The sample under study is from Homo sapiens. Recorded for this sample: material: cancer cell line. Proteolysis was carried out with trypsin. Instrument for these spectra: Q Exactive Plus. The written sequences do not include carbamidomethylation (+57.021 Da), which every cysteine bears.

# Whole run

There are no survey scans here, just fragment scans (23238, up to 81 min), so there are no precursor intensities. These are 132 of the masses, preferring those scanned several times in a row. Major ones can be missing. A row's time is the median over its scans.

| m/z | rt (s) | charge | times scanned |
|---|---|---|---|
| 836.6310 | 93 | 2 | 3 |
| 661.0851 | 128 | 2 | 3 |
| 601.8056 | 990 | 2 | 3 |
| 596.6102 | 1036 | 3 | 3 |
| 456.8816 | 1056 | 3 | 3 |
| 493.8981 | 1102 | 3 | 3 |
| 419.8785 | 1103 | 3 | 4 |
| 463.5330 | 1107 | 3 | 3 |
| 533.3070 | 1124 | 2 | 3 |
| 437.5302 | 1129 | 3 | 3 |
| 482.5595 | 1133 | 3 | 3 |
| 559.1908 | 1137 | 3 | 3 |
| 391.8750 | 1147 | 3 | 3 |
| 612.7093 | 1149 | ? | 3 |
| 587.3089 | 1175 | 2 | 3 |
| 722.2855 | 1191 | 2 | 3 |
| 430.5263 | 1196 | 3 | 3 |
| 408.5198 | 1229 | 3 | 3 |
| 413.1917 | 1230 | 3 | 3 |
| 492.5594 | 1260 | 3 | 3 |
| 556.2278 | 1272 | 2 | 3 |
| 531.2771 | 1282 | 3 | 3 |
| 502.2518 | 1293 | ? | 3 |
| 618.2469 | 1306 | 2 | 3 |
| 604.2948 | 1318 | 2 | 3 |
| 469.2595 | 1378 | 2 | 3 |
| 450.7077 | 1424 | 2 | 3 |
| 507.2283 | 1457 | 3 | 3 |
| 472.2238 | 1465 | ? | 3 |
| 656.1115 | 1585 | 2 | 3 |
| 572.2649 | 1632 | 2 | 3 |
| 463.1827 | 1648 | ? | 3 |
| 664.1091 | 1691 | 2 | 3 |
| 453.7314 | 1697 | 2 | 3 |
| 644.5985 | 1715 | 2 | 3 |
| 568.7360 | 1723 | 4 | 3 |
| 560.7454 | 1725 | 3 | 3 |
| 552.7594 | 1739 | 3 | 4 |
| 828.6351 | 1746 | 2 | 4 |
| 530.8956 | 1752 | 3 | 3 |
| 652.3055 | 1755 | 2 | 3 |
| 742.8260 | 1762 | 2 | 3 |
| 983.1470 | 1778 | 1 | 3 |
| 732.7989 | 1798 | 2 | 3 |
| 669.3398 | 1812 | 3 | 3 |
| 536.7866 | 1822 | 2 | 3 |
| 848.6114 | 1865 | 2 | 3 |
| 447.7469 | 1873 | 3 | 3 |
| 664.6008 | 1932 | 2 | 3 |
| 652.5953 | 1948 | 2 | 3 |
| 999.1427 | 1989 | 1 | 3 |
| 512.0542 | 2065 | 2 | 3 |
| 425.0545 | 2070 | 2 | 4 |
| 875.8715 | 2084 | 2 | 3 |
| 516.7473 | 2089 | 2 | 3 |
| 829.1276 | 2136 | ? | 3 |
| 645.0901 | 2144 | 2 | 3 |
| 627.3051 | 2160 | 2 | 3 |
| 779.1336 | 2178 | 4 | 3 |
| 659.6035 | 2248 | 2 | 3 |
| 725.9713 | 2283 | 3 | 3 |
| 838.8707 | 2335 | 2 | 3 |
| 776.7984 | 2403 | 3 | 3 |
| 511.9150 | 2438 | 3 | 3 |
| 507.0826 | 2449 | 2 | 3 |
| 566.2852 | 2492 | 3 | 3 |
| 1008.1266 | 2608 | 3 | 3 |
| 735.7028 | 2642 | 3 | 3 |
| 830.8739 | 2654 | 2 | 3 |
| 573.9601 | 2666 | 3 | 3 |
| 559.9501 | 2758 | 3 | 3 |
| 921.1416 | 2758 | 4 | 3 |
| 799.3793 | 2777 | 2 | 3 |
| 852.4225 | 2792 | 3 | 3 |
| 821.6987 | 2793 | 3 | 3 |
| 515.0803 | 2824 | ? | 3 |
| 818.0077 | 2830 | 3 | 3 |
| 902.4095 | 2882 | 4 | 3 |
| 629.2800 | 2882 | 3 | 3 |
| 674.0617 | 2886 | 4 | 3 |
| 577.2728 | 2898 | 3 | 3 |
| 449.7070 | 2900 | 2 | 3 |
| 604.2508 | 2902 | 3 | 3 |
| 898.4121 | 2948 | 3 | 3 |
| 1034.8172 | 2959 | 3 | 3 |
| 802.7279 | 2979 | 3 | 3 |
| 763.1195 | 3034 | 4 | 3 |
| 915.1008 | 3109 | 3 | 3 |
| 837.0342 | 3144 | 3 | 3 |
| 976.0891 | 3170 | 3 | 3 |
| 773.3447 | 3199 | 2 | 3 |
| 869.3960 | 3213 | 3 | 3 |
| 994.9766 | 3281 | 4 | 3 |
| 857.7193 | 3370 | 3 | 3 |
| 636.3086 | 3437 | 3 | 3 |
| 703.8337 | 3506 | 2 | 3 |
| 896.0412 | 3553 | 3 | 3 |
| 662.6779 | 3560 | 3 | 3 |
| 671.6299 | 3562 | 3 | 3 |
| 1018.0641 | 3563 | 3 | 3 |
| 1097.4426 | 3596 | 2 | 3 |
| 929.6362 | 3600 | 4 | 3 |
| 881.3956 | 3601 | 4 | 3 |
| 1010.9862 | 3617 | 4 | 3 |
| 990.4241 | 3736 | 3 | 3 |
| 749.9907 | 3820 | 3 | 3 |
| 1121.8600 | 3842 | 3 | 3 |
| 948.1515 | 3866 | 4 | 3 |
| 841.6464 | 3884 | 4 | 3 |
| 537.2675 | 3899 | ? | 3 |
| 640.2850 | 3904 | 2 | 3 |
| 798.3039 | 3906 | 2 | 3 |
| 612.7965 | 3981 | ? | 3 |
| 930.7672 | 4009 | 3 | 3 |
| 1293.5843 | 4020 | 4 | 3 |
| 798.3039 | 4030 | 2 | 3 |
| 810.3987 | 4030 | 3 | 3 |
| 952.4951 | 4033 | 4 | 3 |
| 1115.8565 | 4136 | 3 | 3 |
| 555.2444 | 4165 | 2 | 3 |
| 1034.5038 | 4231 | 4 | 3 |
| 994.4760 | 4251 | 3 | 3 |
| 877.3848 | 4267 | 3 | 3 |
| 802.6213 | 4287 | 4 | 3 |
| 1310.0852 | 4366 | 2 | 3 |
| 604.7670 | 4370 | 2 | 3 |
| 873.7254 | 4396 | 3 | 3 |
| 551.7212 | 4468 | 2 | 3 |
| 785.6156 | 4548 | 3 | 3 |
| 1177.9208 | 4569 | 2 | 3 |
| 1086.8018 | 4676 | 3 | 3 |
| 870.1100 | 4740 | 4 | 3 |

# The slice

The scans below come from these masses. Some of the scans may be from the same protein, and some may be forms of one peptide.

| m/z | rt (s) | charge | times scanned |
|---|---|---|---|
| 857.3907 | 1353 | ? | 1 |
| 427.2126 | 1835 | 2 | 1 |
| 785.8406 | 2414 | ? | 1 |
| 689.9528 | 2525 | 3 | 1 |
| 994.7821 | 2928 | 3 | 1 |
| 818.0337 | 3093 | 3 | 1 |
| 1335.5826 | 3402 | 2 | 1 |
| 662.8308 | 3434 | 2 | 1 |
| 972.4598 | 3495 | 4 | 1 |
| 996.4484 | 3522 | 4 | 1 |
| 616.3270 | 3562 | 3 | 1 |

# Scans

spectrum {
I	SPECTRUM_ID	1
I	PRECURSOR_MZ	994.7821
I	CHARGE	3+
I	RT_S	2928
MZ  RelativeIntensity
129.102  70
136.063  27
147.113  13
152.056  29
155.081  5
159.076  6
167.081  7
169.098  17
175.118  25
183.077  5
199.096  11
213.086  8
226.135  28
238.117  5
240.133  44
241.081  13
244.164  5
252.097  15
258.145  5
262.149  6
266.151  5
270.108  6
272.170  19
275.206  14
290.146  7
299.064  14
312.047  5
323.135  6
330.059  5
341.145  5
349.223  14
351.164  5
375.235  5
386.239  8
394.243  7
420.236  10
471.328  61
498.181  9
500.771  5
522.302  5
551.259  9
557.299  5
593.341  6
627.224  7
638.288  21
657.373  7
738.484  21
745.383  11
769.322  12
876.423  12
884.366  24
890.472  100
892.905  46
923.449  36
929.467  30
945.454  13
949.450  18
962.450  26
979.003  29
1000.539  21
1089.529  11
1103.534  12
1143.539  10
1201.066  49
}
Peptide candidates: {"KEKPELSEPSHLNGPS(+79.97)S(+79.97)DPEAAFLSR": "more likely than not", "KEKPELS(+79.97)EPS(+79.97)HLNGPSSDPEAAFLSR": "less likely"}
These differ only in where the modification sits.
Protein: Serine/threonine-protein kinase WNK1 (WNK1, Q9H4A3), if the peptide is right
Fragment ions for the leading candidate:
y1	175.118
b2-H2O	240.133
b2	258.145
y2	262.149
y3	375.235
b3	386.239
y4	522.302
y5	593.341
b13 2+	745.383
y8	890.472

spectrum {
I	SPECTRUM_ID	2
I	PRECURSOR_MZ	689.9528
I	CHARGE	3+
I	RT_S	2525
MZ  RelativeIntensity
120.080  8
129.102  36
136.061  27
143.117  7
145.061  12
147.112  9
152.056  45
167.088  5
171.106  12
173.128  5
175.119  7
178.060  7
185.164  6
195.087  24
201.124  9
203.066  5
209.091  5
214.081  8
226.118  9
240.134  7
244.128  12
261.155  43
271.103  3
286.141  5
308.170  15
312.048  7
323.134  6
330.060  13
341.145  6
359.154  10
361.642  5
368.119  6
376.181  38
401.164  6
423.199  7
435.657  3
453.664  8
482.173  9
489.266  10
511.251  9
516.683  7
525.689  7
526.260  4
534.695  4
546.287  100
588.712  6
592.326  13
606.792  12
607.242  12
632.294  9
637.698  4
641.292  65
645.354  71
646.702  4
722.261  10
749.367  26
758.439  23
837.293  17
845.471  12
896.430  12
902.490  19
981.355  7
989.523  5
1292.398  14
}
Peptide candidates: {"GHLDS(+79.97)DDDSGSGSLVGIDNK": "highly likely"}
Protein: TSC22 domain family protein 4 (TSC22D4, Q9Y3Q8)
Fragment ions:
y1-H2O	129.102
SG internal	145.061
y1	147.112
SL-CO internal	173.128
b2	195.087
SL internal	201.124
DS internal	203.066
y2-NH3	244.128
y2	261.155
GID internal	286.141
b3	308.170
y3-NH3	359.154
b7-H3PO4 2+	361.642
y3	376.181
b4	423.199
y4	489.266
b11-H3PO4 2+	534.695
y5	546.287
b6-H3PO4	607.242
y6	645.354
b13-H2O 2+	646.702
y7	758.439
b8-H3PO4	837.293
y8	845.471
y9	902.490
b10-H3PO4	981.355
y10	989.523
b13-H2O	1292.398

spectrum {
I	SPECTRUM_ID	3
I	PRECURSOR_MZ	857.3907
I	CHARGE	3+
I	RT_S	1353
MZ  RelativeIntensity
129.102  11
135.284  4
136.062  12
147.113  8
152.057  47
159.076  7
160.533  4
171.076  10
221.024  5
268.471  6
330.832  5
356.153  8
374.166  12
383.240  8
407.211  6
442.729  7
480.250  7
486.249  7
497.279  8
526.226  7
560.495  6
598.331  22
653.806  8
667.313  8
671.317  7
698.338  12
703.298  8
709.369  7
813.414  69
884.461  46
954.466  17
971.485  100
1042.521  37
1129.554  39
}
Peptide candidates: {"APPPLSFSSSPPS(+79.97)PASSVS(+79.97)LNQGAK": "less likely", "APPPLSFSSSPPSPASS(+79.97)VS(+79.97)LNQGAK": "less likely", "APPPLSFSSSPPSPAS(+79.97)SVS(+79.97)LNQGAK": "less likely"}
These differ only in where the modification sits.
Protein: Sickle tail protein homolog (KIAA1217, Q5T5P2), if the peptide is right
Fragment ions for the leading candidate:
y1-H2O	129.102
y1	147.113
y13 2+	703.298
b9	884.461
b10	971.485

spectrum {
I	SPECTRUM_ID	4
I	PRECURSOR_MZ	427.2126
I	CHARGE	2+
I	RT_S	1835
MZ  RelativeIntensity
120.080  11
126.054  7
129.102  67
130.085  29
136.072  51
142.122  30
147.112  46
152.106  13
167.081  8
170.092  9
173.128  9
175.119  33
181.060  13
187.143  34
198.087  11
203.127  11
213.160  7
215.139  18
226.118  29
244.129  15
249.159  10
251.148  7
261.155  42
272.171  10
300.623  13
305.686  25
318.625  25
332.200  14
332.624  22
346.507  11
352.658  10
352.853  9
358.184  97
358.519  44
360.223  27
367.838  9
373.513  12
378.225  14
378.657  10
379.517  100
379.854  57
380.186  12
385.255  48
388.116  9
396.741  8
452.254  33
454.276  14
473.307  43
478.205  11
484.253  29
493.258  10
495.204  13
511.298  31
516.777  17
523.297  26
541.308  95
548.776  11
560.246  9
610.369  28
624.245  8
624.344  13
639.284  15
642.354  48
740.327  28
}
Peptide candidates: {"LTSS(+79.97)LPR": "highly likely", "LTS(+79.97)SLPR": "less likely"}
These differ only in where the modification sits.
Protein: Protein MENT (MENT, Q9BUN1)
Fragment ions for the leading candidate:
y1	175.119
a2	187.143
b2	215.139
y2	272.171
precursor-H3PO4 2+	378.225
y3	385.255
y4-H3PO4	454.276
y5-H3PO4	541.308
y5	639.284
y6-H3PO4	642.354
y6	740.327

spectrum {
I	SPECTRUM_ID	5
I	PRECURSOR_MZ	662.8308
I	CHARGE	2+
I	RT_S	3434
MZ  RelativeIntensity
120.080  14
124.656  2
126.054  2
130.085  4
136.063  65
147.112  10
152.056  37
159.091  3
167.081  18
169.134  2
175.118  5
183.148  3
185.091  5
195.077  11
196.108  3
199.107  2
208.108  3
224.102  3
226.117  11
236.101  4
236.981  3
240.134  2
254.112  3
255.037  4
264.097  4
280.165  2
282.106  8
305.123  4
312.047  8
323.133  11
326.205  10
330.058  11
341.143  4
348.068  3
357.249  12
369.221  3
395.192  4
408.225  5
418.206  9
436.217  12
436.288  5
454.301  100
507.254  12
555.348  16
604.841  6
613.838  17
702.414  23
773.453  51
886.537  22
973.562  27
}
Peptide candidates: {"SS(+79.97)PSLAFTPPIK": "more likely than not", "S(+79.97)SPSLAFTPPIK": "less likely"}
These differ only in where the modification sits.
Protein: Nucleoporin NUP35 (NUP35, Q8NFH5)
Fragment ions for the leading candidate:
imm F	120.080
y1-NH3	130.085
y1	147.112
PS-H2O internal	167.081
PS internal	185.091
TP internal	199.107
b3-H3PO4	254.112
b2	255.037
b4-H3PO4	341.143
y3	357.249
y4-H2O	436.288
y4	454.301
y5	555.348
precursor-H3PO4 2+	613.838
y6	702.414
y7	773.453
y8	886.537
y9	973.562

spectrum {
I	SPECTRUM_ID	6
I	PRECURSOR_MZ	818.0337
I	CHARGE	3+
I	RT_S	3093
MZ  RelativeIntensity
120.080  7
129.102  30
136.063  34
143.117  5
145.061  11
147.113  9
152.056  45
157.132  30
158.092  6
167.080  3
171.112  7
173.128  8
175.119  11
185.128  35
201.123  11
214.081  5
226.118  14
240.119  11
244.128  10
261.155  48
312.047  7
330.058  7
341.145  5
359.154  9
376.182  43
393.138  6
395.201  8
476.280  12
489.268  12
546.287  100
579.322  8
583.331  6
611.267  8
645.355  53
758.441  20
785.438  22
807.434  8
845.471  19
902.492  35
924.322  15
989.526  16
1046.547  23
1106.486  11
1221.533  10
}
Against scan 2, this peptide measures about 384.24 Da heavier. The peaks in common include that scan's y3, y4, y5, y6, y7, y8, y9 and y10. Moved by the same mass: that scan's b2 to 579.322 (b6 here), b4 to 807.434 (b8 here).
Peptide candidates: {"LAISGHLDS(+79.97)DDDSGSGSLVGIDNK": "highly likely", "LAISGHLDSDDDS(+79.97)GSGSLVGIDNK": "less likely"}
These differ only in where the modification sits.
Protein: TSC22 domain family protein 4 (TSC22D4, Q9Y3Q8)
Fragment ions for the leading candidate:
y1-H2O	129.102
GI-CO internal	143.117
SG internal	145.061
y1	147.113
a2	157.132
GI internal	171.112
IS-CO internal	173.128
b2	185.128
IS internal	201.123
y2-NH3	244.128
y2	261.155
y3-NH3	359.154
y3	376.182
ISGH internal	395.201
y4	489.268
y5	546.287
b6	579.322
b12-H3PO4 2+	611.267
y6	645.355
y7	758.441
b8	807.434
y8	845.471
y9	902.492
y10	989.526
y11	1046.547
b12-H3PO4	1221.533

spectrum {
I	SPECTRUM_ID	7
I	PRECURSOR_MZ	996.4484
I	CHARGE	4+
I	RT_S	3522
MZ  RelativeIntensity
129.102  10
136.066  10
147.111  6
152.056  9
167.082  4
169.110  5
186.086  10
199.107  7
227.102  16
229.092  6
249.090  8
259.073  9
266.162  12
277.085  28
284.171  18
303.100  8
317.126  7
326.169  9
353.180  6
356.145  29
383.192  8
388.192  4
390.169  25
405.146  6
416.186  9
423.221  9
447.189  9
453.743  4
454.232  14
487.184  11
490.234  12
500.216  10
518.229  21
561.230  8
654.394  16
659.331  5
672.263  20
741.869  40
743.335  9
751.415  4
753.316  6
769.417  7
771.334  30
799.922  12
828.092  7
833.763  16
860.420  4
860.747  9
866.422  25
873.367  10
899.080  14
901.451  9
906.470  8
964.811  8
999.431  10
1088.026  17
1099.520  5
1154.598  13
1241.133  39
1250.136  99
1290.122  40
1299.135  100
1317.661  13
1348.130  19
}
Peptide candidates: {"M(+15.99)ELGAPEEMGQVPPLDS(+79.97)RPSS(+79.97)PALYFTHDASLVHK": "about even", "M(+15.99)ELGAPEEMGQVPPLDSRPS(+79.97)S(+79.97)PALYFTHDASLVHK": "less likely", "M(+15.99)ELGAPEEMGQVPPLDS(+79.97)RPS(+79.97)SPALYFTHDASLVHK": "less likely"}
These differ only in where the modification sits.
Protein: TSC22 domain family protein 4 (TSC22D4, Q9Y3Q8)
Fragment ions for the leading candidate:
y1-H2O	129.102
y1	147.111
a2	249.090
b2-H2O	259.073
y2-H2O	266.162
b2	277.085
y2	284.171
MGQ internal	317.126
b3-CH4SO	326.169
PEE internal	356.145
b4-CH4SO	383.192
b3	390.169
PPLD internal	423.221
b4	447.189
y8 2+	453.743
b5-CH4SO	454.232
PEEM internal	487.184
a5	490.234
b5-H2O	500.216
b5	518.229
y6	654.394
y11 2+	659.331
PEEMGQ internal	672.263
y7-H2O	751.415
y7	769.417
y14 2+	799.922
b8	873.367
y23 3+	899.080
y8	906.470
y19-H3PO4 2+	1088.026
y10	1154.598
y23-H3PO4 2+	1299.135
y11	1317.661
y23 2+	1348.130

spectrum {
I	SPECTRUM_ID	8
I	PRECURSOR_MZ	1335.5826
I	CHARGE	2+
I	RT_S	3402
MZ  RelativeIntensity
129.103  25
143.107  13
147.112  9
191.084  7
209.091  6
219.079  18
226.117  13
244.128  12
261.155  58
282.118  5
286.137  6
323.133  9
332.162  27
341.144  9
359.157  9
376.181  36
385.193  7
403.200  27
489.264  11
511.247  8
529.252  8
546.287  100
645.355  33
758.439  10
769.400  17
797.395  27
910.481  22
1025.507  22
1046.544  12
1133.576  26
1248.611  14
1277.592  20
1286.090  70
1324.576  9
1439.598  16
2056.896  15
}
Compared with scan 6, the neutral mass is about 218.07 Da heavier. Recurring here: scan 6's y1, y2, y3, y4, y5, y6, y7 and y11. Shifted by that mass: that scan's b2 to 403.200 (b4 here), b6 to 797.395 (b8 here), b8 to 1025.507 (b10 here).
Peptide candidates: {"SMLAISGHLDS(+79.97)DDDSGSGSLVGIDNK": "almost certain"}
Protein: TSC22 domain family protein 4 (TSC22D4, Q9Y3Q8)
Fragment ions:
y1-H2O	129.103
y1	147.112
a2	191.084
b2	219.079
y2-NH3	244.128
y2	261.155
SGH internal	282.118
GID internal	286.137
b3	332.162
y3-NH3	359.157
y3	376.181
b4-H2O	385.193
b4	403.200
y4	489.264
y5	546.287
y6	645.355
y7	758.439
a8	769.400
b8	797.395
b9	910.481
b10	1025.507
y11	1046.544
y12	1133.576
y13	1248.611
b13-H3PO4	1324.576
b14-H3PO4	1439.598
y21-H3PO4	2056.896

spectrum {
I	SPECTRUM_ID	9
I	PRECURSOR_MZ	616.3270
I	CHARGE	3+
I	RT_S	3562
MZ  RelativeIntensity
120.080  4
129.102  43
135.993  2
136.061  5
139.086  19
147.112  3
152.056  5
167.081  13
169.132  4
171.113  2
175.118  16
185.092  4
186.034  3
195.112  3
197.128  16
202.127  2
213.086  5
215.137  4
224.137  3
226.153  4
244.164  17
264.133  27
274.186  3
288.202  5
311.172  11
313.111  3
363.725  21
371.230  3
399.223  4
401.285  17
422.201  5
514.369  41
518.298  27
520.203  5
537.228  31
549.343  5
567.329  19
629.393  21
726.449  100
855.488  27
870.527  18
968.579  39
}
Peptide candidates: {"QIS(+79.97)QDVKLEPDILLR": "almost certain"}
Protein: AMP deaminase 2 (AMPD2, Q01433)
Fragment ions:
y1	175.118
PD-CO internal	185.092
PD internal	213.086
b2-H2O	224.137
y2	288.202
b3-H3PO4	311.172
y6 2+	363.725
KLE internal	371.230
y3	401.285
y4	514.369
y5	629.393
y6	726.449
y7	855.488
y8	968.579

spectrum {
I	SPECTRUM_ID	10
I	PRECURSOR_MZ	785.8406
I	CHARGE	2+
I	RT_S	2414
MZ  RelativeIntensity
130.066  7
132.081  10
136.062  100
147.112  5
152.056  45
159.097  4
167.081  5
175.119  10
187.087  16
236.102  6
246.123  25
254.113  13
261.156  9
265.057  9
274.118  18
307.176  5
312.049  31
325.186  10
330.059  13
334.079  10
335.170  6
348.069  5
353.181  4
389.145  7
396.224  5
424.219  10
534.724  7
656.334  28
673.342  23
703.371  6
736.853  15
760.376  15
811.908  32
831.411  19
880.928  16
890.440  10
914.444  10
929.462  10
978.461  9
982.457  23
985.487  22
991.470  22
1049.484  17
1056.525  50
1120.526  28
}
Peptide candidates: {"S(+79.97)PSVAAM(+15.99)ASPQLCR": "almost certain"}
Protein: Isoform 2 of 3-mercaptopyruvate sulfurtransferase (MPST, P25325-2)
Fragment ions:
b2-H3PO4	167.081
y1	175.119
b3-H3PO4	254.113
b2	265.057
b3-H2O	334.079
b4-H3PO4	353.181
b5-H3PO4	424.219
y5	673.342
precursor-H3PO4 2+	736.853
y6	760.376
y7	831.411
y8-CH4SO	914.444
y8	978.461
y9-CH4SO	985.487
y9	1049.484
y10-CH4SO	1056.525
y10	1120.526

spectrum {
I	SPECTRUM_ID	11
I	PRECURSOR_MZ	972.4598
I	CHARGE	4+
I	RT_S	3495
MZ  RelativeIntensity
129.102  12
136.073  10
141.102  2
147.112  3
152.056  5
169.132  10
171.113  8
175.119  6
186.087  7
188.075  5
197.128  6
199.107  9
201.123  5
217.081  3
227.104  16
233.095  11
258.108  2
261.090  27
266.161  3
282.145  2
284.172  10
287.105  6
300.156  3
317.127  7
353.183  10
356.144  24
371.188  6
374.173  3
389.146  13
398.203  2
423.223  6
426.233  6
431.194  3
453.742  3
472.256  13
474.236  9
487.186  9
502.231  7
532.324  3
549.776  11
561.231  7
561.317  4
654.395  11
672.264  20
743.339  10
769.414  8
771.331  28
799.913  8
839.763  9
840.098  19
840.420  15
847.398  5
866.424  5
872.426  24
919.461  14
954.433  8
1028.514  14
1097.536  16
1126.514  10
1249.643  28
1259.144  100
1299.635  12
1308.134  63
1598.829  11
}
Peptide candidates: {"MELGAPEEMGQVPPLDSRPSS(+79.97)PALYFTHDASLVHK": "about even", "MELGAPEEMGQVPPLDS(+79.97)RPSSPALYFTHDASLVHK": "less likely", "MELGAPEEMGQVPPLDSRPS(+79.97)SPALYFTHDASLVHK": "less likely"}
These differ only in where the modification sits.
Protein: TSC22 domain family protein 4 (TSC22D4, Q9Y3Q8)
Fragment ions for the leading candidate:
y1-H2O	129.102
imm Y	136.073
y1	147.112
VP-CO internal	169.132
LG internal	171.113
GQ internal	186.087
VP internal	197.128
PE-CO internal	199.107
SL internal	201.123
PE internal	227.104
a2	233.095
b2	261.090
y2-H2O	266.161
ELG-H2O internal	282.145
y2	284.172
ELG internal	300.156
MGQ internal	317.127
PEE internal	356.144
ELGA internal	371.188
b3	374.173
PPLD internal	423.223
b4	431.194
y8 2+	453.742
a5	474.236
PEEM internal	487.186
b5	502.231
y6	654.395
PEEMGQ internal	672.264
y7	769.414
y14 2+	799.913
y23 3+	872.426
y23-H3PO4 2+	1259.144
y11-H2O	1299.635
y23 2+	1308.134
y14	1598.829

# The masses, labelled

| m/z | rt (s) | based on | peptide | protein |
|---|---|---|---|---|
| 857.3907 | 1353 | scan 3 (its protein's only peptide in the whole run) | APPPLSFSSSPPS(+79.97)PASSVS(+79.97)LNQGAK (only a guess) | KIAA1217, if the peptide is right (rests on one peptide) |
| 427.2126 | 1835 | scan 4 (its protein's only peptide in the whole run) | LTSS(+79.97)LPR (site uncertain) | MENT (rests on one peptide) |
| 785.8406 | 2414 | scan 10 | S(+79.97)PSVAAM(+15.99)ASPQLCR | MPST |
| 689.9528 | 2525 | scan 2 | GHLDS(+79.97)DDDSGSGSLVGIDNK | TSC22D4 |
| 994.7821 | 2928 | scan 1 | KEKPELSEPSHLNGPS(+79.97)S(+79.97)DPEAAFLSR (uncertain) | WNK1, if the peptide is right |
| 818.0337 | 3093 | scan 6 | LAISGHLDS(+79.97)DDDSGSGSLVGIDNK (site uncertain) | TSC22D4 |
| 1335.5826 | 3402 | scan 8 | SMLAISGHLDS(+79.97)DDDSGSGSLVGIDNK | TSC22D4 |
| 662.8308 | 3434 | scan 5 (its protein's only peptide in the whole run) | SS(+79.97)PSLAFTPPIK (site uncertain) | NUP35 (rests on one peptide) |
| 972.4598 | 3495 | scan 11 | MELGAPEEMGQVPPLDSRPSS(+79.97)PALYFTHDASLVHK (site uncertain) | TSC22D4 |
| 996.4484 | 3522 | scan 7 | M(+15.99)ELGAPEEMGQVPPLDS(+79.97)RPSS(+79.97)PALYFTHDASLVHK (site uncertain) | TSC22D4 |
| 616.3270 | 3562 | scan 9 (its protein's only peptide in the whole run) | QIS(+79.97)QDVKLEPDILLR | AMPD2 (rests on one peptide) |

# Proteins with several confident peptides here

- Scans 2, 6, 7, 8 and 11: 4 peptides of TSC22 domain family protein 4 (TSC22D4, Q9Y3Q8). These scans cover residues 244-278 and 296-321 of its 395 residues.